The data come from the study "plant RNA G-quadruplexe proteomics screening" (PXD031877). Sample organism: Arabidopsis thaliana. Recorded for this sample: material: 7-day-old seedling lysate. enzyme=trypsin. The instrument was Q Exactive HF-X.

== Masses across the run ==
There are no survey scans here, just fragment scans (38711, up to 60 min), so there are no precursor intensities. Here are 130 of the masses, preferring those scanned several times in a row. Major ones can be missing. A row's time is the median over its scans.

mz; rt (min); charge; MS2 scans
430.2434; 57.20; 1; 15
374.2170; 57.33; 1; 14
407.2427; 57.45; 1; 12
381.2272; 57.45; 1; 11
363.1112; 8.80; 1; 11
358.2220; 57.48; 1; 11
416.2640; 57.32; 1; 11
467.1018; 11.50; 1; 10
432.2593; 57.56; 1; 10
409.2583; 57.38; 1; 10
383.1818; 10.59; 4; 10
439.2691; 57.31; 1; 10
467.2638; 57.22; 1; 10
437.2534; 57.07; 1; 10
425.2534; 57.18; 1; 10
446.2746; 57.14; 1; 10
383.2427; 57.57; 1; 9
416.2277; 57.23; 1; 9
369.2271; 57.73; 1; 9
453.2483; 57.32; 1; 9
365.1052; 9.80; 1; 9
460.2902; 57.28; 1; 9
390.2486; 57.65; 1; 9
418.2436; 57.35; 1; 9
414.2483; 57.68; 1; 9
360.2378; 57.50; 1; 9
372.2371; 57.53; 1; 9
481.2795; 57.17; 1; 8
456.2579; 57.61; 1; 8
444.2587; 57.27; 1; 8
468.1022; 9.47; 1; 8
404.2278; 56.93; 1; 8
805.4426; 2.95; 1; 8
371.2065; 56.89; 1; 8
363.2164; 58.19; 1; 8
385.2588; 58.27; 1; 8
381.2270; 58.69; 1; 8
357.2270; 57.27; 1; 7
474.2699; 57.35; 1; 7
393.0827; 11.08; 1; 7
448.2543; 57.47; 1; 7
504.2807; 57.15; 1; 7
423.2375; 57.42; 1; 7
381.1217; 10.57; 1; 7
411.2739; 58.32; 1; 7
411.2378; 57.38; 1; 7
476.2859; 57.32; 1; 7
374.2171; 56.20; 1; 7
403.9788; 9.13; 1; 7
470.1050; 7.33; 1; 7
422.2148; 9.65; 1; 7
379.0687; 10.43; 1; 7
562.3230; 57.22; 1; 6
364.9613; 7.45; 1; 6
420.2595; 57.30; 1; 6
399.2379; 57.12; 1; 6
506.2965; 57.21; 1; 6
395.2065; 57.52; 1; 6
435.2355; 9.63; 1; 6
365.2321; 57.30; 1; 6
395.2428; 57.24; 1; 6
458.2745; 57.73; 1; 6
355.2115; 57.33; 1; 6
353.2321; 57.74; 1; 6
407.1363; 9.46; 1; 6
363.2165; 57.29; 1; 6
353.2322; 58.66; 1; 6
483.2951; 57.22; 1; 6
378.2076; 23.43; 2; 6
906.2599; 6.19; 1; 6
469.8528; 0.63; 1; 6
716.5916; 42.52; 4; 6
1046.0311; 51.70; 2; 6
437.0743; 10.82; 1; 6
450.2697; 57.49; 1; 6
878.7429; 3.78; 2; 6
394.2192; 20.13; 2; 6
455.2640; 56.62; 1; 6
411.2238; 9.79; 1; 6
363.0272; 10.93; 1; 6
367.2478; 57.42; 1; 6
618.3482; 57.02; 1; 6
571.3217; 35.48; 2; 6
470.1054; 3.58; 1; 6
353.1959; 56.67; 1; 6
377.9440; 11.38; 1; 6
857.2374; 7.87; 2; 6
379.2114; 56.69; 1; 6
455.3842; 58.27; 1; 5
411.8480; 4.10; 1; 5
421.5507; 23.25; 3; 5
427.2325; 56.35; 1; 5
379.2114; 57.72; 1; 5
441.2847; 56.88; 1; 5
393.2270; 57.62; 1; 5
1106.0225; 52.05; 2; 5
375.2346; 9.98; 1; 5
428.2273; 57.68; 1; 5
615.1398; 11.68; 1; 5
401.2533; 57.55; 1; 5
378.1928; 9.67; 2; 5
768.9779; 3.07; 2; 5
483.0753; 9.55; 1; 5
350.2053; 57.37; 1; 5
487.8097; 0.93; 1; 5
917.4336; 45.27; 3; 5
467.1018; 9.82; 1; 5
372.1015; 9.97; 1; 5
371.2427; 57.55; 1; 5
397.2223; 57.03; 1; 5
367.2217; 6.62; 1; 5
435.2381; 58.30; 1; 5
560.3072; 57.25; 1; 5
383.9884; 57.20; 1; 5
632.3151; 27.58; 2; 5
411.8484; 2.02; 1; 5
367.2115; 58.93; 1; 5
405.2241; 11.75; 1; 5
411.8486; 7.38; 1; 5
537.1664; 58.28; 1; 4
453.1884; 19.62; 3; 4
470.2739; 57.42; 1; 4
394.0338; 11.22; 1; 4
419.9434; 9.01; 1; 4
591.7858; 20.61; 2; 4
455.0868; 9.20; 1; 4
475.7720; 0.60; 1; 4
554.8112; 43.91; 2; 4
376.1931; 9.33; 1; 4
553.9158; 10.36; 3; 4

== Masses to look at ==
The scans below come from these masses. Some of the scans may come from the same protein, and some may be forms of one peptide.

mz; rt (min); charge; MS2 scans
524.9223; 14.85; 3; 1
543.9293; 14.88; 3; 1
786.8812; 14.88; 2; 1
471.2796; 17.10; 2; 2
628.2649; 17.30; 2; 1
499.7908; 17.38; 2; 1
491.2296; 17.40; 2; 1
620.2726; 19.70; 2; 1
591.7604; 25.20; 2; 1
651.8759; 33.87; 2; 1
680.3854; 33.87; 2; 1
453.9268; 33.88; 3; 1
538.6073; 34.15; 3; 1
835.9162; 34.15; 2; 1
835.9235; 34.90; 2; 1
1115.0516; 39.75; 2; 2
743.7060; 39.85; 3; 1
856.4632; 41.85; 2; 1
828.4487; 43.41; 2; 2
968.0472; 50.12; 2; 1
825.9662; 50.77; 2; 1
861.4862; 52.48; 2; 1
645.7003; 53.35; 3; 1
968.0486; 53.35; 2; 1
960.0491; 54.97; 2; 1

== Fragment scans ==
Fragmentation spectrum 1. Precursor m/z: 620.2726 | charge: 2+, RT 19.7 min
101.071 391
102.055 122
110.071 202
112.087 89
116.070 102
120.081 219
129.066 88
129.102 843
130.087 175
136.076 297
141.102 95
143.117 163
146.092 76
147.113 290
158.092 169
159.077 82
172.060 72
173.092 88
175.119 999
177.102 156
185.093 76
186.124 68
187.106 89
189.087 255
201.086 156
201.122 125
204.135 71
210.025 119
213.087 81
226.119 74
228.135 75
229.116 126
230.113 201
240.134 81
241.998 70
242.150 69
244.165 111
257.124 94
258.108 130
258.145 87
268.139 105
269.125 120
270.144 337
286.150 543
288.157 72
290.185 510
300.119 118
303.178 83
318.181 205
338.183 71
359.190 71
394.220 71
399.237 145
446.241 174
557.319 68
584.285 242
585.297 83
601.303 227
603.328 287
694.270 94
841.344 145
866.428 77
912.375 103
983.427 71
Assignment: AGQAAFGNM[+57.0215]C[+57.0215]R, probability 70%; or something unlisted, probability 30%
Protein: Large ribosomal subunit protein uL4y (RPL4D, P49691) (or a close relative), if the peptide is right
Peak assignments: 101.071 a(2), 112.087 imm. R-NH3, 120.081 imm. F, 129.066 b(2), 158.092 y(1)-NH3, 175.119 y(1), 257.124 b(3), 694.270 y(5), 841.344 y(6), 912.375 y(7), 983.427 y(8)

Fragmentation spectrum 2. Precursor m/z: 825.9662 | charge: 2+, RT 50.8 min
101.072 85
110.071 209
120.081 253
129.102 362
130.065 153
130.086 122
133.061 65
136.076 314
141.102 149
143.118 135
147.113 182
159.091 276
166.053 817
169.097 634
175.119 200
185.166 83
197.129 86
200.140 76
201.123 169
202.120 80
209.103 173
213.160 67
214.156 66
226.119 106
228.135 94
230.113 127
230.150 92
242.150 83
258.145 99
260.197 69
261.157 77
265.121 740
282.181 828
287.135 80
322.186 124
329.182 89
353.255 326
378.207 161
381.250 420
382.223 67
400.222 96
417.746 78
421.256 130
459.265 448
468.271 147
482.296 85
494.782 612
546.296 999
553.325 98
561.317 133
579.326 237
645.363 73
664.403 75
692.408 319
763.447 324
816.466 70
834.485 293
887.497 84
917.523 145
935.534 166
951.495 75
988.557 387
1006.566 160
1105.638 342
Assignment: HAIVSAIAATAVPALVM[+15.9949], probability 99%
Protein: Large ribosomal subunit protein uL4y (RPL4D, P49691) (or a close relative)
Peak assignments: 110.071 imm. H, 141.102 internal-PA-CO, 166.053 y(1), 169.097 internal-PA, 185.166 internal-IV-CO, 197.129 internal-VP, 201.123 y(2)-CH4SO, 209.103 b(2), 213.160 internal-IV, 258.145 internal-VSA, 265.121 y(2), 282.181 internal-PAL, 322.186 b(3), 378.207 y(3), 381.250 internal-VPAL, 382.223 b(8)^2, 417.746 b(9)^2, 421.256 b(4), 459.265 b(10)-H2O^2, 468.271 b(10)^2, 482.296 y(5)-CH4SO, 494.782 b(11)-H2O^2, 546.296 y(5), 553.325 b(12)^2, 561.317 b(6)-H2O, 579.326 b(6), 645.363 y(6), 692.408 b(7), 763.447 b(8), 816.466 b(9)-H2O, 834.485 b(9), 917.523 b(10)-H2O, 935.534 b(10), 988.557 b(11)-H2O, 1006.566 b(11), 1105.638 b(12)

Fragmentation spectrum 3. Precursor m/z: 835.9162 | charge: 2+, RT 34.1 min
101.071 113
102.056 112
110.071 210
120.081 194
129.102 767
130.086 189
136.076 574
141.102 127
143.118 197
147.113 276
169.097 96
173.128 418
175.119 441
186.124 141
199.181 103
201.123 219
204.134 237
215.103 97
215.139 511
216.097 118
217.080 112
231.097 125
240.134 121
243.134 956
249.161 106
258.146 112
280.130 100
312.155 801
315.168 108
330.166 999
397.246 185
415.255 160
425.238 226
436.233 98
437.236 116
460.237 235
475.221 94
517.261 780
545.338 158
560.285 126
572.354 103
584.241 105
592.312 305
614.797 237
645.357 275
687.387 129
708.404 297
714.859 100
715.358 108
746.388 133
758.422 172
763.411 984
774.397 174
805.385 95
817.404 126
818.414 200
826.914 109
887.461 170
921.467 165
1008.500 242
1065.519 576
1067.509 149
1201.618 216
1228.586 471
Assignment: LESIYGSFEKPSE[+57.0215]K, probability 60%; or LESIYGSFEK[+57.0215]PSEK, probability 10%; or something unlisted, probability 30%
Too few site-determining ions to place the modification firmly.
Protein: Large ribosomal subunit protein uL4y (RPL4D, P49691) (or a close relative), if the peptide is right
Peak assignments for the first candidate: 102.056 imm. E, 120.081 imm. F, 129.102 y(1)-H2O, 130.086 y(1)-NH3, 136.076 imm. Y, 147.113 y(1), 173.128 internal-SI-CO, 201.123 internal-SI, 215.139 a(2), 217.080 internal-ES, 240.134 internal-EK-H2O, 243.134 b(2), 258.146 internal-EK, 312.155 b(3)-H2O, 315.168 y(2)-H2O, 330.166 b(3), 425.238 b(4)-H2O, 517.261 y(4), 614.797 y(10)^2, 645.357 y(5), 714.859 y(12)^2, 715.358 y(12)^2+i, 774.397 y(6), 826.914 prec-H2O^2, 921.467 y(7), 1008.500 y(8), 1065.519 y(9), 1228.586 y(10)

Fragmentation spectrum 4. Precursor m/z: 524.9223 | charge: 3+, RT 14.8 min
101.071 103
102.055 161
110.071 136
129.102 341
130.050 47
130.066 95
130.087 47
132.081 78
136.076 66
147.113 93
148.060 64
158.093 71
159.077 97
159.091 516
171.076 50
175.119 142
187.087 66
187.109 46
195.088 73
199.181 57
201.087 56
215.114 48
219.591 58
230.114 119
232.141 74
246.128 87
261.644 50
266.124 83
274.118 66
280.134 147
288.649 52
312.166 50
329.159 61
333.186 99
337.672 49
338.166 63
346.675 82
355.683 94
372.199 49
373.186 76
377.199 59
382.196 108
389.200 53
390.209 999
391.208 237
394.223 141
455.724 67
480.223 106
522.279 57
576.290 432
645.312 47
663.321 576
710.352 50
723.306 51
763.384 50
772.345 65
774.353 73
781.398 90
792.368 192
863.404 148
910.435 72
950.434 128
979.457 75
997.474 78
Assignment: KAGHQTSAESWGTGR, probability 99%
Protein: Large ribosomal subunit protein uL4y (RPL4D, P49691) (or a close relative)
Peak assignments: 101.071 imm. Q, 102.055 imm. E, 110.071 imm. H, 158.093 y(1)-NH3, 159.077 internal-SA, 159.091 imm. W, 175.119 y(1), 195.088 internal-GH, 201.087 internal-AE, 215.114 y(2)-NH3, 230.114 internal-QT, 232.141 y(2), 261.644 b(5)^2, 266.124 internal-HQ, 274.118 internal-SW, 280.134 y(5)-NH3^2, 288.649 y(5)^2, 312.166 b(6)^2, 333.186 y(3), 346.675 b(7)-H2O^2, 355.683 b(7)^2, 372.199 y(4)-H2O, 373.186 y(4)-NH3, 377.199 b(4)-NH3, 382.196 b(8)-H2O^2, 390.209 y(4), 391.208 b(8)^2, 394.223 b(4), 455.724 b(9)^2, 522.279 b(5), 576.290 y(5), 645.312 y(6)-H2O, 663.321 y(6), 710.352 b(7), 763.384 b(8)-H2O, 774.353 y(7)-H2O, 781.398 b(8), 792.368 y(7), 863.404 y(8), 910.435 b(9), 950.434 y(9), 979.457 b(10)-H2O, 997.474 b(10)

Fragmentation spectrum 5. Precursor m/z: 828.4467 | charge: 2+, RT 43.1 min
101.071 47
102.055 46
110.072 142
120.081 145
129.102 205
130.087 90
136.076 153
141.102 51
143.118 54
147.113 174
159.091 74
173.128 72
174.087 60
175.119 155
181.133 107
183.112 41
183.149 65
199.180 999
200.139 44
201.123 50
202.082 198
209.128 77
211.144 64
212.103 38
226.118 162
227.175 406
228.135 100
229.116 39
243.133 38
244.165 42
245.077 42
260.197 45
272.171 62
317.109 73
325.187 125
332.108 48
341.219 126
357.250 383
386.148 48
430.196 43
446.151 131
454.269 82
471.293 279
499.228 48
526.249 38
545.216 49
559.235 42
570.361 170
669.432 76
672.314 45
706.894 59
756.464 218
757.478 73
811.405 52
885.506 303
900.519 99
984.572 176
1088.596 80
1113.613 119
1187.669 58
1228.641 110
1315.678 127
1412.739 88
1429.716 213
Assignment: IINSDEVQ[+0.9840]SVVNPIK, probability 99%
Protein: Large ribosomal subunit protein uL4y (RPL4D, P49691)
Peak assignments: 102.055 imm. E, 129.102 y(1)-H2O, 130.087 y(1)-NH3, 147.113 y(1), 174.087 internal-NS-CO, 183.149 internal-PI-CO, 199.180 a(2), 200.139 internal-IN-CO, 202.082 internal-NS, 211.144 internal-PI, 212.103 internal-NP, 227.175 b(2), 228.135 internal-IN, 245.077 internal-DE, 260.197 y(2), 317.109 internal-NSD, 325.187 internal-NPI, 332.108 internal-SDE, 341.219 b(3), 357.250 y(3), 430.196 internal-INSD, 446.151 internal-NSDE, 454.269 y(4)-NH3, 471.293 y(4), 526.249 b(5)-NH3, 570.361 y(5), 669.432 y(6), 672.314 b(6), 756.464 y(7), 885.506 y(8), 984.572 y(9), 1113.613 y(10), 1228.641 y(11), 1315.678 y(12), 1429.716 y(13)

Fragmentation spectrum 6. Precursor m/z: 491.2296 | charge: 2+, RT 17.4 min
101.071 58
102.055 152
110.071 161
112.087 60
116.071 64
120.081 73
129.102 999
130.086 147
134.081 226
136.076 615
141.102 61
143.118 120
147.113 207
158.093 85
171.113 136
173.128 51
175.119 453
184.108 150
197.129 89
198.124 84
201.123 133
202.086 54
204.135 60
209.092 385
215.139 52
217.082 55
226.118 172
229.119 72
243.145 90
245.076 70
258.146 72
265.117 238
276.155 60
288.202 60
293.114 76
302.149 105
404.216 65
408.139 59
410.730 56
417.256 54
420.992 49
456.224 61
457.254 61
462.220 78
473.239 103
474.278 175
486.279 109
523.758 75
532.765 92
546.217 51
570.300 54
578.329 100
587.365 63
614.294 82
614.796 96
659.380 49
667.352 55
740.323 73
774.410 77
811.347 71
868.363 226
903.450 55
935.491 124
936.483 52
Assignment: IGAYDDAEK, probability 99%
Protein: Large ribosomal subunit protein uL4y (RPL4D, P49691) (or a close relative)
Peak assignments: 102.055 imm. E, 129.102 y(1)-H2O, 130.086 y(1)-NH3, 136.076 imm. Y, 143.118 a(2), 147.113 y(1), 171.113 b(2), 258.146 y(2)-H2O, 276.155 y(2), 462.220 y(4), 811.347 y(7), 868.363 y(8)

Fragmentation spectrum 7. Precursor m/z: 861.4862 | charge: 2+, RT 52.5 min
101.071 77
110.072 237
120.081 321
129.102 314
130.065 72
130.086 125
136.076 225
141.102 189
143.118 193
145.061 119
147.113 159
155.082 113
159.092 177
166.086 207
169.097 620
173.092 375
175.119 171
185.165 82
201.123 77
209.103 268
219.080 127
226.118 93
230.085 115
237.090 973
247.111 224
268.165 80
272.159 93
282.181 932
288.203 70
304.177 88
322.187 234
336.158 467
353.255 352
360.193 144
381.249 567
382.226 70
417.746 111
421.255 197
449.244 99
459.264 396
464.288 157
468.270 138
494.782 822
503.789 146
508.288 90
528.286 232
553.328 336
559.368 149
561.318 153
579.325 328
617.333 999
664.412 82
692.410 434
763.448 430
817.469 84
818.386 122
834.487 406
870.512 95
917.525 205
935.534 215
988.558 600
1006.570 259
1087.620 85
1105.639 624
Compared with scan 2, the neutral mass is about 71.04 Da heavier. The peaks in common include scan 2's b(8), b(9), b(9)^2, b(10), b(10)^2, b(11), b(12) and b(12)^2. Shifted by that mass: scan 2's y(1) to 237.090 (y(2) here), y(2) to 336.158 (y(3) here), y(3) to 449.244 (y(4) here), y(5) to 617.333 (y(6) here).
Assignment: HAIVSAIAATAVPALVM[+15.9949]A, probability 99%
Protein: Large ribosomal subunit protein uL4y (RPL4D, P49691) (or a close relative)
Peak assignments: 110.072 imm. H, 141.102 internal-PA-CO, 169.097 internal-PA, 173.092 y(2)-CH4SO, 209.103 b(2), 219.080 y(2)-H2O, 237.090 y(2), 247.111 internal-VM[+15.9949], 268.165 internal-AVP, 272.159 y(3)-CH4SO, 282.181 internal-PAL, 304.177 b(3)-H2O, 322.187 b(3), 336.158 y(3), 360.193 internal-LVM[+15.9949], 381.249 internal-VPAL, 417.746 b(9)^2, 421.255 b(4), 449.244 y(4), 459.264 b(10)-H2O^2, 468.270 b(10)^2, 494.782 b(11)-H2O^2, 503.789 b(11)^2, 508.288 b(5), 528.286 internal-PALVM[+15.9949], 553.328 b(12)^2, 561.318 b(6)-H2O, 579.325 b(6), 617.333 y(6), 664.412 a(7), 692.410 b(7), 763.448 b(8), 834.487 b(9), 917.525 b(10)-H2O, 935.534 b(10), 988.558 b(11)-H2O, 1006.570 b(11), 1087.620 b(12)-H2O, 1105.639 b(12)

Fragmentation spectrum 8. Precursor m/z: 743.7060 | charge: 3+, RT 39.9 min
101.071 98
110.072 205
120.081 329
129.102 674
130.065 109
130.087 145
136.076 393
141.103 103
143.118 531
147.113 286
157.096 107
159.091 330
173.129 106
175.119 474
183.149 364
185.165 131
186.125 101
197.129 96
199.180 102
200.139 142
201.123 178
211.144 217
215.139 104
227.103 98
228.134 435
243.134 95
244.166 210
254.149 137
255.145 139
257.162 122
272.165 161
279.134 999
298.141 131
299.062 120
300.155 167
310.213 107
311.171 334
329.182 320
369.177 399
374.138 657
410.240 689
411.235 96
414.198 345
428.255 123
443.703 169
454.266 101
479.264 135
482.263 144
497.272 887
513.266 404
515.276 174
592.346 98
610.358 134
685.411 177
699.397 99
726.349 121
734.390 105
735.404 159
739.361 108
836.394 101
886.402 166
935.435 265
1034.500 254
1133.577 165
Assignment: [+57.0215]-IENVPEM[+15.9949]PLVVSDSAEAVEK, probability 35%; or something unlisted, probability 65%
Protein: Large ribosomal subunit protein uL4y (RPL4D, P49691) (or a close relative), if the peptide is right
Peak assignments: 129.102 y(1)-H2O, 130.087 y(1)-NH3, 143.118 a(1), 147.113 y(1), 300.155 b(2), 310.213 internal-PLV, 311.171 internal-NVP, 374.138 internal-PEM[+15.9949], 414.198 b(3), 428.255 y(4)-H2O, 513.266 b(4), 739.361 b(6), 886.402 b(7), 935.435 y(9), 1034.500 y(10), 1133.577 y(11)

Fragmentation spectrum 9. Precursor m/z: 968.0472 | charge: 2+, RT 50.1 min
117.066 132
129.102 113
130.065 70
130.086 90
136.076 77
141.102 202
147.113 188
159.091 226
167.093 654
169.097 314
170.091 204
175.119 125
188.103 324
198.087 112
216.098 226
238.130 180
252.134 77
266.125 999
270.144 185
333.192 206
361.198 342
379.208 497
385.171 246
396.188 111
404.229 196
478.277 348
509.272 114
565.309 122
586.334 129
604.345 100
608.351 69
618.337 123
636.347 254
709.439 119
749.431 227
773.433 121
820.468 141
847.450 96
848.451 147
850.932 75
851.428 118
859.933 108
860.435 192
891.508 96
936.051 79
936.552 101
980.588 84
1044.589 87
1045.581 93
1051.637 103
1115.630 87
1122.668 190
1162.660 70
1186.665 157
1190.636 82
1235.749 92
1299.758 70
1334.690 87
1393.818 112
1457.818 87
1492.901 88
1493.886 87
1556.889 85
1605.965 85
Assignment: H[+57.0215]AIVSAIAATAVPALVM[+15.9949]AR, probability 45%; or [+57.0215]-HAIVSAIAATAVPALVM[+15.9949]AR, probability 25%; or something unlisted, probability 30%
Too few site-determining ions to place the modification firmly.
Protein: Large ribosomal subunit protein uL4y (RPL4D, P49691) (or a close relative), if the peptide is right
Peak assignments for the first candidate: 141.102 internal-PA-CO, 167.093 a(1), 169.097 internal-PA, 175.119 y(1), 238.130 a(2), 266.125 b(2), 361.198 b(3)-H2O, 379.208 b(3), 478.277 b(4), 565.309 b(5), 608.351 a(6), 618.337 b(6)-H2O, 636.347 b(6), 709.439 y(7)-CH4SO, 749.431 b(7), 773.433 y(7), 820.468 b(8), 891.508 b(9), 936.051 prec-CH4SO^2, 936.552 prec-CH4SO^2+i, 980.588 y(10)-CH4SO, 1044.589 y(10), 1045.581 b(11)-H2O, 1115.630 y(11), 1122.668 y(12)-CH4SO, 1162.660 b(12), 1186.665 y(12), 1235.749 y(13)-CH4SO, 1299.758 y(13), 1393.818 y(15)-CH4SO, 1457.818 y(15), 1556.889 y(16), 1605.965 y(17)-CH4SO

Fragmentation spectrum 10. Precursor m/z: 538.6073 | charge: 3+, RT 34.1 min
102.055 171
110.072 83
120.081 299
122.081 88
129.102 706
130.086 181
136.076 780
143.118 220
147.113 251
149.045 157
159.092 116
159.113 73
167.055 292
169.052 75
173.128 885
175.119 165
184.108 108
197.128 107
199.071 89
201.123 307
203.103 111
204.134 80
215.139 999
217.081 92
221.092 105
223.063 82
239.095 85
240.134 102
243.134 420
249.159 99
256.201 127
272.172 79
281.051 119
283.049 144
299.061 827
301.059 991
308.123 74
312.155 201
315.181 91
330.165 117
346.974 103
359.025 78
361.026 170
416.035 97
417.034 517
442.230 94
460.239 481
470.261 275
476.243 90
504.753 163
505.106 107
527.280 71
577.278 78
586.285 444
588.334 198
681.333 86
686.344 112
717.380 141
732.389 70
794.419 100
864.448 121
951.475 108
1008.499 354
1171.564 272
Assignment: LESIYGSFEKPSEK, probability 99%
Protein: Large ribosomal subunit protein uL4y (RPL4D, P49691) (or a close relative)
Peak assignments: 102.055 imm. E, 120.081 imm. F, 129.102 y(1)-H2O, 130.086 y(1)-NH3, 136.076 imm. Y, 147.113 y(1), 173.128 internal-SI-CO, 199.071 internal-ES-H2O, 201.123 internal-SI, 215.139 a(2), 217.081 internal-ES, 221.092 internal-YG, 243.134 b(2), 308.123 internal-YGS, 312.155 b(3)-H2O, 330.165 b(3), 442.230 y(4)-H2O, 460.239 y(4), 476.243 y(8)^2, 504.753 y(9)^2, 577.278 y(10)-H2O^2, 586.285 y(10)^2, 588.334 y(5), 686.344 y(12)^2, 717.380 y(6), 864.448 y(7), 951.475 y(8), 1008.499 y(9), 1171.564 y(10)

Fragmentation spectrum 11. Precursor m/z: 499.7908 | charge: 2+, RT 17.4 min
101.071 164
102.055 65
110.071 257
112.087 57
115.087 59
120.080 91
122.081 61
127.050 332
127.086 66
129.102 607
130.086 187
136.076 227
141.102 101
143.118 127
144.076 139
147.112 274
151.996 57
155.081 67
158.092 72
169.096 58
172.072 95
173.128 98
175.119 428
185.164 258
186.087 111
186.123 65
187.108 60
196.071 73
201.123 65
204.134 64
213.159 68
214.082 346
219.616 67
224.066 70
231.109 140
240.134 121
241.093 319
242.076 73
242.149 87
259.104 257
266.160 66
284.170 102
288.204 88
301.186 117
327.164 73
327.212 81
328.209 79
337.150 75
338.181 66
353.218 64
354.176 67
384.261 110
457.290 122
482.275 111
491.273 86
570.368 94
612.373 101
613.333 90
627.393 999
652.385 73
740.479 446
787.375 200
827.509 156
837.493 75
Assignment: [+57.0215]-NSIGIRPGK, probability 90%
Protein: Large ribosomal subunit protein uL4y (RPL4D, P49691) (or a close relative)
Peak assignments: 112.087 imm. R-NH3, 129.102 y(1)-H2O, 130.086 y(1)-NH3, 144.076 a(1), 147.112 y(1), 172.072 b(1), 186.123 y(2)-H2O, 187.108 y(2)-NH3, 204.134 y(2), 231.109 a(2), 241.093 b(2)-H2O, 242.076 b(2)-NH3, 259.104 b(2), 301.186 y(3), 327.212 internal-GIR, 354.176 b(3)-H2O, 457.290 y(4), 491.273 prec-NH3^2, 570.368 y(5), 627.393 y(6), 740.479 y(7), 827.509 y(8)

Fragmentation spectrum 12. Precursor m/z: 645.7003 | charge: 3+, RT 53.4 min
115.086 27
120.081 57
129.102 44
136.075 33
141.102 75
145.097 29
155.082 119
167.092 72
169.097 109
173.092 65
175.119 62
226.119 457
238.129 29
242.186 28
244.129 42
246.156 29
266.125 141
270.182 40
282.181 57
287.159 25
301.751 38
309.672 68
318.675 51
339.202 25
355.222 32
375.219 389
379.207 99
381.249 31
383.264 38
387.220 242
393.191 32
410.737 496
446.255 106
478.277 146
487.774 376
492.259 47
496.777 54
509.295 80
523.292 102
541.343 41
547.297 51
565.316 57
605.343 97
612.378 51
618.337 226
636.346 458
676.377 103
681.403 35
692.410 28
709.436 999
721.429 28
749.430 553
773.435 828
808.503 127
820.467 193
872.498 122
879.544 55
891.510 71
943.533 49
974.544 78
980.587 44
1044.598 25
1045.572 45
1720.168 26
Assignment: [+57.0215]-HAIVSAIAATAVPALVM[+15.9949]AR, probability 45%; or H[+57.0215]AIVSAIAATAVPALVM[+15.9949]AR, probability 25%; or something unlisted, probability 30%
Too few site-determining ions to place the modification firmly.
Protein: Large ribosomal subunit protein uL4y (RPL4D, P49691) (or a close relative), if the peptide is right
Peak assignments for the first candidate: 141.102 internal-PA-CO, 145.097 internal-AT-CO, 155.082 internal-AT-H2O, 167.092 a(1), 169.097 internal-PA, 173.092 internal-AT, 175.119 y(1), 226.119 internal-AAT-H2O, 238.129 a(2), 244.129 internal-AAT, 246.156 y(2), 266.125 b(2), 282.181 internal-PAL, 309.672 b(6)-H2O^2, 318.675 b(6)^2, 339.202 internal-AVPA, 355.222 y(7)-CH4SO^2, 375.219 b(7)^2, 379.207 b(3), 381.249 internal-VPAL, 387.220 y(7)^2, 393.191 y(3), 410.737 b(8)^2, 446.255 b(9)^2, 478.277 b(4), 487.774 b(10)-H2O^2, 492.259 y(4), 496.777 b(10)^2, 523.292 b(11)-H2O^2, 541.343 y(5)-CH4SO, 547.297 b(5)-H2O, 605.343 y(5), 612.378 y(6)-CH4SO, 618.337 b(6)-H2O, 636.346 b(6), 676.377 y(6), 709.436 y(7)-CH4SO, 749.430 b(7), 773.435 y(7), 808.503 y(8)-CH4SO, 820.467 b(8), 872.498 y(8), 879.544 y(9)-CH4SO, 891.510 b(9), 943.533 y(9), 974.544 b(10)-H2O, 980.587 y(10)-CH4SO, 1045.572 b(11)-H2O

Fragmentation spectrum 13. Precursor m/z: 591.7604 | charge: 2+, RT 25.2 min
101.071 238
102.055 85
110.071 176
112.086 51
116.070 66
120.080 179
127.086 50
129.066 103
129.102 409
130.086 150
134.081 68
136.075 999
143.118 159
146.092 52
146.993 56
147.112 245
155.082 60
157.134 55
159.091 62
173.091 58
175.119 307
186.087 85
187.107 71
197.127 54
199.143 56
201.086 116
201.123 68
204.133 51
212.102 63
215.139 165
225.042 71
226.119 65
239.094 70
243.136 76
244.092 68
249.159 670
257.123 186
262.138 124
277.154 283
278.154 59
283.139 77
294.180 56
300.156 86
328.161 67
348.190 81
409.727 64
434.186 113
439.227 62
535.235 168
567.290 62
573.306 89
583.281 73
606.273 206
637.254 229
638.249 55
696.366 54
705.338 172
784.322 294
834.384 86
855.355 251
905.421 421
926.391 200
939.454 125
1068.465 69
Assignment: AGQAAFGNMC[+57.0215]R, probability 99%
Protein: Large ribosomal subunit protein uL4y (RPL4D, P49691) (or a close relative)
Peak assignments: 101.071 a(2), 112.086 imm. R-NH3, 120.080 imm. F, 129.066 b(2), 175.119 y(1), 257.123 b(3), 328.161 b(4), 637.254 y(5), 784.322 y(6), 855.355 y(7), 926.391 y(8)

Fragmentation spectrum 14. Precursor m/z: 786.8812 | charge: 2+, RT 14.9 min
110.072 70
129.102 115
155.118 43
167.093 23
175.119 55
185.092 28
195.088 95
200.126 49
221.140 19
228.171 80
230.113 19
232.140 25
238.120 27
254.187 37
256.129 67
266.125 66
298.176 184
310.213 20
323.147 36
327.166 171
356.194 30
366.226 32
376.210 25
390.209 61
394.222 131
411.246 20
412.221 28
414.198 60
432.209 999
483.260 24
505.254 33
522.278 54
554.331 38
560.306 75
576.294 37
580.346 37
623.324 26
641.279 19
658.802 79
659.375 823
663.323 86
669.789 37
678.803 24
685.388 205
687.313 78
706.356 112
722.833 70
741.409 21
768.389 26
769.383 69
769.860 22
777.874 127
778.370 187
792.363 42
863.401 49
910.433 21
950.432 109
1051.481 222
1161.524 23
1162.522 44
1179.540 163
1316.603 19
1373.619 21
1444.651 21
The same neutral mass as scan 4, at another charge and at about the same time. Recurring here: that scan's y(1), y(2), y(4), y(5), y(6), y(7), y(8) and y(9).
Assignment: KAGHQTSAESWGTGR, probability 99%
Protein: Large ribosomal subunit protein uL4y (RPL4D, P49691) (or a close relative)
Peak assignments: 110.072 imm. H, 167.093 internal-GH-CO, 175.119 y(1), 195.088 internal-GH, 230.113 internal-QT, 232.140 y(2), 266.125 internal-HQ, 323.147 internal-GHQ, 366.226 a(4), 376.210 b(4)-H2O, 390.209 y(4), 394.222 b(4), 432.209 y(8)^2, 505.254 b(5)-NH3, 522.278 b(5), 576.294 y(5), 623.324 b(6), 658.802 y(12)^2, 663.323 y(6), 678.803 y(13)-NH3^2, 687.313 y(13)^2, 722.833 y(14)^2, 777.874 prec-H2O^2, 778.370 prec-NH3^2, 792.363 y(7), 863.401 y(8), 910.433 b(9), 950.432 y(9), 1051.481 y(10), 1161.524 y(11)-H2O, 1162.522 y(11)-NH3, 1179.540 y(11), 1316.603 y(12), 1373.619 y(13), 1444.651 y(14)

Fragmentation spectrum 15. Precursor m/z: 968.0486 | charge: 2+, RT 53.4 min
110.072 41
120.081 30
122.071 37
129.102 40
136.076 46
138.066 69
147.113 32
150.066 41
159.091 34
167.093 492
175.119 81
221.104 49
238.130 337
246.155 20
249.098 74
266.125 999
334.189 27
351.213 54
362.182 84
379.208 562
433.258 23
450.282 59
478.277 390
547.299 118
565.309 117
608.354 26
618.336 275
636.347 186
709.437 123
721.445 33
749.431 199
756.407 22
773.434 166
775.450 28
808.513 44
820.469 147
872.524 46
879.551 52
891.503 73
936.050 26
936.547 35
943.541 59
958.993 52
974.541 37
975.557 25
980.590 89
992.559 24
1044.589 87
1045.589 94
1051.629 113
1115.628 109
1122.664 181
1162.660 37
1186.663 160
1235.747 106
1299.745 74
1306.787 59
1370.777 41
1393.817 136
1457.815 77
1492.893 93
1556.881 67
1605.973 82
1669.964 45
Assignment: [+57.0215]-HAIVSAIAATAVPALVM[+15.9949]AR, probability 45%; or H[+57.0215]AIVSAIAATAVPALVM[+15.9949]AR, probability 20%; or something unlisted, probability 35%
Too few site-determining ions to place the modification firmly.
Protein: Large ribosomal subunit protein uL4y (RPL4D, P49691) (or a close relative), if the peptide is right
Peak assignments for the first candidate: 110.072 imm. H, 167.093 a(1), 175.119 y(1), 238.130 a(2), 246.155 y(2), 266.125 b(2), 351.213 a(3), 379.208 b(3), 450.282 a(4), 478.277 b(4), 547.299 b(5)-H2O, 565.309 b(5), 608.354 a(6), 618.336 b(6)-H2O, 636.347 b(6), 709.437 y(7)-CH4SO, 749.431 b(7), 756.407 y(7)-NH3, 773.434 y(7), 820.469 b(8), 891.503 b(9), 936.050 prec-CH4SO^2, 936.547 prec-CH4SO^2+i, 943.541 y(9), 974.541 b(10)-H2O, 980.590 y(10)-CH4SO, 992.559 b(10), 1044.589 y(10), 1045.589 b(11)-H2O, 1051.629 y(11)-CH4SO, 1115.628 y(11), 1122.664 y(12)-CH4SO, 1162.660 b(12), 1186.663 y(12), 1235.747 y(13)-CH4SO, 1299.745 y(13), 1306.787 y(14)-CH4SO, 1370.777 y(14), 1393.817 y(15)-CH4SO, 1457.815 y(15), 1492.893 y(16)-CH4SO, 1556.881 y(16), 1605.973 y(17)-CH4SO, 1669.964 y(17)

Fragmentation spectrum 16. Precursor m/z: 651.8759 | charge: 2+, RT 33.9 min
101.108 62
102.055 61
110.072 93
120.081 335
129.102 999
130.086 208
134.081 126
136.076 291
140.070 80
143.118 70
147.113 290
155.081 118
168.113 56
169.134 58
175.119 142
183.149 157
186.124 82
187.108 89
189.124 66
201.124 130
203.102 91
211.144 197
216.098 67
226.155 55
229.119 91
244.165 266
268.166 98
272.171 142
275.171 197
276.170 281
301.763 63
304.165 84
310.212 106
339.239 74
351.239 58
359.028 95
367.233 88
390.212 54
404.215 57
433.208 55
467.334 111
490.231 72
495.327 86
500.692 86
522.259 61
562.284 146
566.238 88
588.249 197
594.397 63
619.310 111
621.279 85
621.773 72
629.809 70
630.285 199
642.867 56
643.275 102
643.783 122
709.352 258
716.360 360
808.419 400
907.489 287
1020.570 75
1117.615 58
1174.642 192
Assignment: KGPLVVFGTEGAK, probability 99%
Protein: Large ribosomal subunit protein uL4y (RPL4D, P49691)
Peak assignments: 101.108 a(1), 102.055 imm. E, 120.081 imm. F, 129.102 y(1)-H2O, 130.086 y(1)-NH3, 147.113 y(1), 168.113 b(2)-H2O, 186.124 b(2), 201.124 y(2)-NH3, 268.166 internal-GPL, 275.171 y(3), 304.165 internal-VFG, 310.212 internal-PLV, 367.233 internal-GPLV, 404.215 y(4), 467.334 a(5), 495.327 b(5), 562.284 y(6), 594.397 b(6), 642.867 prec-H2O^2, 709.352 y(7), 808.419 y(8), 907.489 y(9), 1020.570 y(10), 1117.615 y(11), 1174.642 y(12)

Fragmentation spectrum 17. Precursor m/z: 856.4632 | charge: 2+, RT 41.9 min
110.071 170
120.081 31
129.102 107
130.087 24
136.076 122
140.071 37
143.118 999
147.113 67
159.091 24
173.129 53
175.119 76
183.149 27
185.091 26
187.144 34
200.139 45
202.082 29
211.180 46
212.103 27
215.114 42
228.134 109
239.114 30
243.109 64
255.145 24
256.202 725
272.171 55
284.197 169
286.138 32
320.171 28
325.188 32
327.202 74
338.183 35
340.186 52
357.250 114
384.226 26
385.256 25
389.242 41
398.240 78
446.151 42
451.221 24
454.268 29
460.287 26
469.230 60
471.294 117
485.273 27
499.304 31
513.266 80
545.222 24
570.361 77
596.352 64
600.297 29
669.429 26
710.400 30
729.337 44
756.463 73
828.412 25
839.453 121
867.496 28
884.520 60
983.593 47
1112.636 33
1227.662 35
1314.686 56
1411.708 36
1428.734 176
Compared with scan 5, this peptide measures about 56.03 Da heavier. The peaks in common include scan 5's y(1), y(3), y(4), y(5), y(6) and y(7).
Assignment: [+57.0215]-IINSDEVQSVVNPIK, probability 70%; or something unlisted, probability 30%
Protein: Large ribosomal subunit protein uL4y (RPL4D, P49691), if the peptide is right
Peak assignments: 129.102 y(1)-H2O, 130.087 y(1)-NH3, 143.118 a(1), 147.113 y(1), 200.139 internal-IN-CO, 202.082 internal-NS, 212.103 internal-NP, 228.134 internal-IN, 256.202 a(2), 284.197 b(2), 325.188 internal-NPI, 357.250 y(3), 398.240 b(3), 446.151 internal-NSDE, 454.268 y(4)-NH3, 471.294 y(4), 485.273 b(4), 570.361 y(5), 600.297 b(5), 669.429 y(6), 729.337 b(6), 756.463 y(7), 828.412 b(7), 867.496 y(8)-NH3, 884.520 y(8), 983.593 y(9), 1112.636 y(10), 1227.662 y(11), 1314.686 y(12), 1411.708 y(13)-NH3, 1428.734 y(13)

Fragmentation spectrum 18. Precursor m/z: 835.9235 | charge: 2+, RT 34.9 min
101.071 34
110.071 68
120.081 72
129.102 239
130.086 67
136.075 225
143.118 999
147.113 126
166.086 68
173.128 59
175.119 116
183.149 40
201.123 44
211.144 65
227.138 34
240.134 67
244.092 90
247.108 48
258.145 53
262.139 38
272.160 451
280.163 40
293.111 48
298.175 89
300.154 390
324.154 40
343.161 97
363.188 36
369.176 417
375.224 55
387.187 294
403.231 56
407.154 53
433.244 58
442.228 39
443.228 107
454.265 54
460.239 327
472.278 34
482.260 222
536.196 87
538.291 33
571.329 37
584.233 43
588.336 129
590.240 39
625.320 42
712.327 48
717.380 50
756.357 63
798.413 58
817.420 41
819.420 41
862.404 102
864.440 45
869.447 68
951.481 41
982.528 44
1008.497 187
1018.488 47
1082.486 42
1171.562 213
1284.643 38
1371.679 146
Assignment: [+57.0215]-LESIYGSFEKPSEK, probability 30%; or LE[+57.0215]SIYGSFEKPSEK, probability 5%; or something unlisted, probability 65%
Too few site-determining ions to place the modification firmly.
Protein: Large ribosomal subunit protein uL4y (RPL4D, P49691) (or a close relative), if the peptide is right
Peak assignments for the first candidate: 120.081 imm. F, 129.102 y(1)-H2O, 130.086 y(1)-NH3, 136.075 imm. Y, 143.118 a(1), 147.113 y(1), 173.128 internal-SI-CO, 201.123 internal-SI, 258.145 y(2)-H2O, 272.160 a(2), 300.154 b(2), 363.188 y(3), 369.176 b(3)-H2O, 387.187 b(3), 442.228 y(4)-H2O, 460.239 y(4), 482.260 b(4)-H2O, 588.336 y(5), 717.380 y(6), 864.440 y(7), 951.481 y(8), 1008.497 y(9), 1171.562 y(10), 1284.643 y(11), 1371.679 y(12)

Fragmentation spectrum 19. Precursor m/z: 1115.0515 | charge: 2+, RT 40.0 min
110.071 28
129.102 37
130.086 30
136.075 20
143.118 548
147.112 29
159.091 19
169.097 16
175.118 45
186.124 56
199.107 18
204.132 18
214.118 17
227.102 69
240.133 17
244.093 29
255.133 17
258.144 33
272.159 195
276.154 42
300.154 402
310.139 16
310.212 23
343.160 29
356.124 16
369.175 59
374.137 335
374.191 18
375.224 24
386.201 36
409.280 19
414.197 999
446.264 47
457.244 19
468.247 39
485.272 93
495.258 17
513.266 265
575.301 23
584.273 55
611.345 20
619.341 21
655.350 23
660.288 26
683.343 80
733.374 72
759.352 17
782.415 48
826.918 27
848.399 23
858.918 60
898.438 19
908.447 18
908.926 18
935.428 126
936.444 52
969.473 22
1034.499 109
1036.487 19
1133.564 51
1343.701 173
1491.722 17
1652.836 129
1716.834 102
Assignment: [+57.0215]-IENVPEM[+15.9949]PLVVSDSAEAVEK, probability 65%; or IE[+57.0215]NVPEM[+15.9949]PLVVSDSAEAVEK, probability 10%; or something unlisted, probability 25%
Too few site-determining ions to place the modification firmly.
Protein: Large ribosomal subunit protein uL4y (RPL4D, P49691) (or a close relative), if the peptide is right
Peak assignments for the first candidate: 129.102 y(1)-H2O, 130.086 y(1)-NH3, 143.118 a(1), 147.112 y(1), 186.124 internal-NV-CO, 199.107 internal-PE-CO, 214.118 internal-NV, 227.102 internal-PE, 244.093 internal-EN, 258.144 y(2)-H2O, 272.159 a(2), 276.154 y(2), 300.154 b(2), 310.212 internal-PLV, 343.160 internal-ENV, 356.124 internal-PEM[+15.9949]-H2O, 374.137 internal-PEM[+15.9949], 375.224 y(3), 386.201 a(3), 409.280 internal-PLVV, 414.197 b(3), 446.264 y(4), 457.244 internal-M[+15.9949]PLV, 485.272 a(4), 495.258 b(4)-H2O, 513.266 b(4), 575.301 y(5), 584.273 internal-PEM[+15.9949]PL, 683.343 internal-PEM[+15.9949]PLV, 733.374 y(7), 826.918 y(16)-CH4SO^2, 848.399 y(8), 858.918 y(16)^2, 908.447 y(17)^2, 935.428 y(9), 1034.499 y(10), 1133.564 y(11), 1343.701 y(13), 1652.836 y(16)-CH4SO, 1716.834 y(16)

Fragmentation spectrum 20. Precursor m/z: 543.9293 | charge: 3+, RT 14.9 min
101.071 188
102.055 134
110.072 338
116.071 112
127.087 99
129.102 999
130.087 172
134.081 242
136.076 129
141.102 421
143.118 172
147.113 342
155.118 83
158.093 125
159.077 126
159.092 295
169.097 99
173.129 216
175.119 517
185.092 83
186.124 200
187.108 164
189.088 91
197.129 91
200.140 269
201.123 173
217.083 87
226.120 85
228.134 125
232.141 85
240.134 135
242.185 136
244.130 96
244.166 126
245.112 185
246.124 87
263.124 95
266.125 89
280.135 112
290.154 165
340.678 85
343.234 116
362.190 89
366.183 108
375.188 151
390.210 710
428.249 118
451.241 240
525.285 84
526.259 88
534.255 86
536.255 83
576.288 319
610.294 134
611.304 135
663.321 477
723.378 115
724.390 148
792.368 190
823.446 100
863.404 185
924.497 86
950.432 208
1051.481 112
Against scan 14, the neutral mass is about 57.02 Da heavier. Recurring here: scan 14's y(2), y(4), y(5), y(6), y(7), y(8), y(9) and y(10). Shifted by that mass: scan 14's b(4) to 451.241.
Assignment: [+57.0215]-KAGHQTSAESWGTGR, probability 60%; or KAGH[+57.0215]QTSAESWGTGR, probability 10%; or something unlisted, probability 30%
Too few site-determining ions to place the modification firmly.
Protein: Large ribosomal subunit protein uL4y (RPL4D, P49691) (or a close relative), if the peptide is right
Peak assignments for the first candidate: 101.071 imm. Q, 102.055 imm. E, 110.072 imm. H, 158.093 y(1)-NH3, 159.077 internal-SA, 159.092 imm. W, 175.119 y(1), 186.124 b(1), 189.088 internal-TS, 217.083 internal-ES, 232.141 y(2), 240.134 b(2)-NH3, 266.125 internal-HQ, 280.135 y(5)-NH3^2, 290.154 b(5)^2, 340.678 b(6)^2, 375.188 b(7)-H2O^2, 390.210 y(4), 451.241 b(4), 576.288 y(5), 663.321 y(6), 792.368 y(7), 863.404 y(8), 950.432 y(9), 1051.481 y(10)

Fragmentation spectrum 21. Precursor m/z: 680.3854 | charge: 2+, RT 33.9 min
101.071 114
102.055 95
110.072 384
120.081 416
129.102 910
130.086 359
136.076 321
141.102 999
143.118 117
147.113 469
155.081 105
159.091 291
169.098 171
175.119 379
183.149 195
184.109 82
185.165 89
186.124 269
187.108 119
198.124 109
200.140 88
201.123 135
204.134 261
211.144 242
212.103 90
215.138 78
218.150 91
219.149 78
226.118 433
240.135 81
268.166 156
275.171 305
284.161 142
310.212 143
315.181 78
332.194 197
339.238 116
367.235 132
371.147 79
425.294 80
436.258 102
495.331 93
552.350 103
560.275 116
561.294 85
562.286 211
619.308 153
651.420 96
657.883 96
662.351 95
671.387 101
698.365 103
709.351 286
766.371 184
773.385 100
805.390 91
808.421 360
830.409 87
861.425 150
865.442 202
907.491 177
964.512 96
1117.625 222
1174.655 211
Compared with scan 16, the neutral mass is about 57.02 Da heavier. The peaks in common include scan 16's y(1), y(3), y(6), y(7), y(8), y(9), y(11) and y(12). Moved by the same mass: scan 16's b(5) to 552.350, b(6) to 651.420.
Assignment: [+57.0215]-KGPLVVFGTEGAK, probability 80%; or K[+57.0215]GPLVVFGTEGAK, probability 10%
Too few site-determining ions to place the modification firmly.
Protein: Large ribosomal subunit protein uL4y (RPL4D, P49691)
Peak assignments for the first candidate: 102.055 imm. E, 120.081 imm. F, 129.102 y(1)-H2O, 130.086 y(1)-NH3, 147.113 y(1), 186.124 b(1), 200.140 y(2)-H2O, 201.123 y(2)-NH3, 218.150 y(2), 226.118 b(2)-NH3, 268.166 internal-GPL, 275.171 y(3), 310.212 internal-PLV, 367.235 internal-GPLV, 436.258 b(4)-NH3, 552.350 b(5), 562.286 y(6), 651.420 b(6), 709.351 y(7), 808.421 y(8), 907.491 y(9), 1117.625 y(11), 1174.655 y(12)

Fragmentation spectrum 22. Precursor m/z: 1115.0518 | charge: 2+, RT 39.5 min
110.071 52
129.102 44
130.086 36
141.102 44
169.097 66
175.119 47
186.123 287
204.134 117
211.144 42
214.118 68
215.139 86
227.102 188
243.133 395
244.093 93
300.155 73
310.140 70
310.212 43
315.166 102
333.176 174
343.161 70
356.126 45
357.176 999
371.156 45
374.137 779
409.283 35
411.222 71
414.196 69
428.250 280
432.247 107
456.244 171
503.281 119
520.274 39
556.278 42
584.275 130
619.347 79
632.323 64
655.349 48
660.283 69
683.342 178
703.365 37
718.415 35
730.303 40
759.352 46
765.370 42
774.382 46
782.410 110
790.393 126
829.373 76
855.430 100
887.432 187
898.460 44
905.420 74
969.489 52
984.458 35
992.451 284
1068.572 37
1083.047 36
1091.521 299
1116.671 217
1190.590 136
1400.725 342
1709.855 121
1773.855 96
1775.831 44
Assignment: IENVPEM[+15.9949]PLVVSDSAEAVE[+57.0215]K, probability 50%; or IENVPEM[+15.9949]PLVVSDSAEAVEK[+57.0215], probability 25%; or something unlisted, probability 25%
Too few site-determining ions to place the modification firmly.
Protein: Large ribosomal subunit protein uL4y (RPL4D, P49691) (or a close relative), if the peptide is right
Peak assignments for the first candidate: 129.102 y(1)-H2O, 130.086 y(1)-NH3, 186.123 internal-NV-CO, 211.144 internal-PL, 214.118 internal-NV, 215.139 a(2), 227.102 internal-PE, 243.133 b(2), 244.093 internal-EN, 300.155 internal-EAV, 310.212 internal-PLV, 315.166 y(2)-H2O, 333.176 y(2), 343.161 internal-ENV, 356.126 internal-PEM[+15.9949]-H2O, 357.176 b(3), 374.137 internal-PEM[+15.9949], 409.283 internal-PLVV, 428.250 a(4), 432.247 y(3), 456.244 b(4), 503.281 y(4), 584.275 internal-PEM[+15.9949]PL, 632.323 y(5), 683.342 internal-PEM[+15.9949]PLV, 703.365 y(6), 774.382 y(14)^2, 790.393 y(7), 829.373 b(7), 855.430 y(16)-CH4SO^2, 887.432 y(16)^2, 905.420 y(8), 992.451 y(9), 1083.047 prec-CH4SO^2, 1091.521 y(10), 1190.590 y(11), 1400.725 y(13), 1709.855 y(16)-CH4SO, 1773.855 y(16)

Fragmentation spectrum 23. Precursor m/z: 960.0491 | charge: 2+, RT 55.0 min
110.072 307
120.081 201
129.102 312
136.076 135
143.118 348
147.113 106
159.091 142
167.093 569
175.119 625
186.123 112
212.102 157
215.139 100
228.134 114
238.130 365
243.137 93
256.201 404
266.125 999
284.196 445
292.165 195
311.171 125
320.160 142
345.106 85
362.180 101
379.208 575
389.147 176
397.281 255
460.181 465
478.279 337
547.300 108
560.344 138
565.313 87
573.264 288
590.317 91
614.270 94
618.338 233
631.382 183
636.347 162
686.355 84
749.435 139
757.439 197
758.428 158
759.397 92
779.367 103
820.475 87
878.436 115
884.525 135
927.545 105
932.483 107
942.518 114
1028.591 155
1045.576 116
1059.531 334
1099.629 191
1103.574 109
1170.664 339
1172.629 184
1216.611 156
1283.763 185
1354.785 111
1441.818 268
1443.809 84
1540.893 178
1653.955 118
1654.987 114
Assignment: [+57.0215]-HAIVSAIAATAVPALVMAR, probability 40%; or H[+57.0215]AIVSAIAATAVPALVMAR, probability 30%; or something unlisted, probability 30%
Too few site-determining ions to place the modification firmly.
Protein: Large ribosomal subunit protein uL4y (RPL4D, P49691) (or a close relative), if the peptide is right
Peak assignments for the first candidate: 110.072 imm. H, 167.093 a(1), 175.119 y(1), 238.130 a(2), 266.125 b(2), 284.196 internal-AIV, 379.208 b(3), 478.279 b(4), 547.300 b(5)-H2O, 565.313 b(5), 618.338 b(6)-H2O, 636.347 b(6), 749.435 b(7), 757.439 y(7), 820.475 b(8), 927.545 y(9), 1028.591 y(10), 1045.576 b(11)-H2O, 1099.629 y(11), 1170.664 y(12), 1283.763 y(13), 1354.785 y(14), 1441.818 y(15), 1540.893 y(16), 1653.955 y(17)

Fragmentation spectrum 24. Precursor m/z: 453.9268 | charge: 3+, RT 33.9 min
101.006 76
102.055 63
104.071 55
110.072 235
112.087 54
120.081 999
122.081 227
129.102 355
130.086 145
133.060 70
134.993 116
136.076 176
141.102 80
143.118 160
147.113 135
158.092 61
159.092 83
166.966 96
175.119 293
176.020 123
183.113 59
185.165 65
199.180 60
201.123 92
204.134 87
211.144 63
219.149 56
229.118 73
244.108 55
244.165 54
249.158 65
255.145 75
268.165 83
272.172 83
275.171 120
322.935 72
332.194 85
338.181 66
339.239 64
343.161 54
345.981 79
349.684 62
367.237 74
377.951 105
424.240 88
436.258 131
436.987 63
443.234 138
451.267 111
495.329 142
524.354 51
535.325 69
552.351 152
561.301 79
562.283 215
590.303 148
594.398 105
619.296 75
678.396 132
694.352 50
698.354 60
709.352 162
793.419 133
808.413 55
Against scan 16, this peptide measures about 57.02 Da heavier. The peaks in common include scan 16's y(1), y(3), y(6), y(7) and y(8). Shifted by that mass: scan 16's b(5) to 552.351.
Assignment: [+57.0215]-KGPLVVFGTEGAK, probability 65%; or K[+57.0215]GPLVVFGTEGAK, probability 5%; or something unlisted, probability 30%
Too few site-determining ions to place the modification firmly.
Protein: Large ribosomal subunit protein uL4y (RPL4D, P49691), if the peptide is right
Peak assignments for the first candidate: 102.055 imm. E, 120.081 imm. F, 129.102 y(1)-H2O, 130.086 y(1)-NH3, 147.113 y(1), 201.123 y(2)-NH3, 268.165 b(5)-NH3^2, 275.171 y(3), 436.258 b(4)-NH3, 524.354 a(5), 535.325 b(5)-NH3, 552.351 b(5), 562.283 y(6), 709.352 y(7), 808.413 y(8)

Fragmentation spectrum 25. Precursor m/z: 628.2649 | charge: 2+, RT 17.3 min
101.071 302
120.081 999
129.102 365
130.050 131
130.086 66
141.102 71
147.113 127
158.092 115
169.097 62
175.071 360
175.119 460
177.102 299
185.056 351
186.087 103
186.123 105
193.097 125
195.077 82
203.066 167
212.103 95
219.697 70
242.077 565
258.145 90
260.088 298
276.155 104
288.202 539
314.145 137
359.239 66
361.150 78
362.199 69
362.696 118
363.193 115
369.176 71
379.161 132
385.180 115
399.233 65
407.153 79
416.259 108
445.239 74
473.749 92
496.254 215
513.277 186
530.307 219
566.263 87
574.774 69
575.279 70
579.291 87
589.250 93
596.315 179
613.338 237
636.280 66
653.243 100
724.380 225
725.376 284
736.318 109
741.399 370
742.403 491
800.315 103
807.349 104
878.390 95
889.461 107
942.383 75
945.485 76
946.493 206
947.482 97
Assignment: [+57.0215]-AGQAAFGNM[+15.9949]C[+57.0215]R, probability 35%; or something unlisted, probability 65%
Protein: Large ribosomal subunit protein uL4y (RPL4D, P49691) (or a close relative), if the peptide is right
Peak assignments: 101.071 a(1), 120.081 imm. F, 158.092 a(2), 175.119 y(1), 186.087 b(2), 314.145 b(3), 385.180 b(4), 589.250 y(5)-CH4SO, 653.243 y(5), 736.318 y(6)-CH4SO, 800.315 y(6), 807.349 y(7)-CH4SO, 878.390 y(8)-CH4SO, 942.383 y(8)

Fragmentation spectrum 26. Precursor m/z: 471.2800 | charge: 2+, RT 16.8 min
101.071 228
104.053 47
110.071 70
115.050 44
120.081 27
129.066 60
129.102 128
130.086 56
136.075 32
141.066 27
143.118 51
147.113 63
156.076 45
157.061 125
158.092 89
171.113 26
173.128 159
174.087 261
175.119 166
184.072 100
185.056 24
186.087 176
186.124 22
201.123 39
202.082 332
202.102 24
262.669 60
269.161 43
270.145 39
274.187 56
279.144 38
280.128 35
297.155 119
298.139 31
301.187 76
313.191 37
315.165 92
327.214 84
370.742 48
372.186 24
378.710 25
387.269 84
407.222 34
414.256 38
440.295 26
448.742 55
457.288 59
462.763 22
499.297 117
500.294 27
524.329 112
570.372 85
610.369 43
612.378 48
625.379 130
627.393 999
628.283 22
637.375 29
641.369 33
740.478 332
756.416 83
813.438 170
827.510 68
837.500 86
Relative to scan 11, this peptide measures about 57.02 Da lighter. Shared peaks include scan 11's y(1), y(3), y(4), y(5), y(6), y(7) and y(8). Shifted by that mass: scan 11's b(2) to 202.082.
Assignment: NSIGIRPGK, probability 99%
Protein: Large ribosomal subunit protein uL4y (RPL4D, P49691) (or a close relative)
Peak assignments: 129.102 y(1)-H2O, 130.086 y(1)-NH3, 143.118 internal-IG-CO, 147.113 y(1), 171.113 internal-IG, 173.128 internal-SI-CO, 174.087 a(2), 184.072 b(2)-H2O, 185.056 b(2)-NH3, 186.124 y(2)-H2O, 201.123 internal-SI, 202.082 b(2), 297.155 b(3)-H2O, 298.139 b(3)-NH3, 301.187 y(3), 315.165 b(3), 327.214 internal-GIR, 370.742 y(7)^2, 372.186 b(4), 414.256 y(8)^2, 440.295 internal-IGIR, 457.288 y(4), 462.763 prec-NH3^2, 570.372 y(5), 610.369 y(6)-NH3, 627.393 y(6), 641.369 b(6), 740.478 y(7), 827.510 y(8)

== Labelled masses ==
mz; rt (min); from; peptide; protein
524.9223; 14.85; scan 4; KAGHQTSAESWGTGR; RPL4D (or a close relative)
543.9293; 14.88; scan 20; [+57.0215]-KAGHQTSAESWGTGR (uncertain); RPL4D (or a close relative), if the peptide is right
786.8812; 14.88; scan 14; KAGHQTSAESWGTGR; RPL4D (or a close relative)
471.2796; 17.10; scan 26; NSIGIRPGK; RPL4D (or a close relative)
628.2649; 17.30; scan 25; [+57.0215]-AGQAAFGNM[+15.9949]C[+57.0215]R (only a guess); RPL4D (or a close relative), if the peptide is right
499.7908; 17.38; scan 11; [+57.0215]-NSIGIRPGK; RPL4D (or a close relative)
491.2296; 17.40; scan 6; IGAYDDAEK; RPL4D (or a close relative)
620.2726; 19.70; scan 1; AGQAAFGNM[+57.0215]C[+57.0215]R (uncertain); RPL4D (or a close relative), if the peptide is right
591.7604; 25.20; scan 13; AGQAAFGNMC[+57.0215]R; RPL4D (or a close relative)
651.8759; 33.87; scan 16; KGPLVVFGTEGAK; RPL4D
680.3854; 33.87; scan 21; [+57.0215]-KGPLVVFGTEGAK (site uncertain); RPL4D
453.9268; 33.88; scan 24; [+57.0215]-KGPLVVFGTEGAK (uncertain); RPL4D, if the peptide is right
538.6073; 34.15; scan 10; LESIYGSFEKPSEK; RPL4D (or a close relative)
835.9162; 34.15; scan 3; LESIYGSFEKPSE[+57.0215]K (uncertain); RPL4D (or a close relative), if the peptide is right
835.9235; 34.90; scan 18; [+57.0215]-LESIYGSFEKPSEK (only a guess); RPL4D (or a close relative), if the peptide is right
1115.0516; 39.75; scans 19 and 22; [+57.0215]-IENVPEM[+15.9949]PLVVSDSAEAVEK (uncertain); RPL4D (or a close relative), if the peptide is right
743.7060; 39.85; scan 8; [+57.0215]-IENVPEM[+15.9949]PLVVSDSAEAVEK (only a guess); RPL4D (or a close relative), if the peptide is right
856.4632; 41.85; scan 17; [+57.0215]-IINSDEVQSVVNPIK (uncertain); RPL4D, if the peptide is right
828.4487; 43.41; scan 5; IINSDEVQ[+0.9840]SVVNPIK; RPL4D
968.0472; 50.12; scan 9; H[+57.0215]AIVSAIAATAVPALVM[+15.9949]AR (only a guess); RPL4D (or a close relative), if the peptide is right
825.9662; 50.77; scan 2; HAIVSAIAATAVPALVM[+15.9949]; RPL4D (or a close relative)
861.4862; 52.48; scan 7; HAIVSAIAATAVPALVM[+15.9949]A; RPL4D (or a close relative)
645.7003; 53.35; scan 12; [+57.0215]-HAIVSAIAATAVPALVM[+15.9949]AR (only a guess); RPL4D (or a close relative), if the peptide is right
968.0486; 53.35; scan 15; [+57.0215]-HAIVSAIAATAVPALVM[+15.9949]AR (only a guess); RPL4D (or a close relative), if the peptide is right
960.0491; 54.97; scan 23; [+57.0215]-HAIVSAIAATAVPALVMAR (only a guess); RPL4D (or a close relative), if the peptide is right

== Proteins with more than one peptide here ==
- Scans 2, 4, 5, 6, 7, 10, 11, 13, 14, 16, 21 and 26: 9 peptides of Large ribosomal subunit protein uL4y (RPL4D, P49691). These scans cover residues 63-77, 93-103, 128-145, 180-188, 191-199, 211-223, 267-280 and 299-313 of its 407 residues. 7 of the peptides could also come from a close relative. Scans 1, 3, 8, 9, 12, 15, 17, 18, 19, 20, 22, 23, 24 and 25 may belong here too.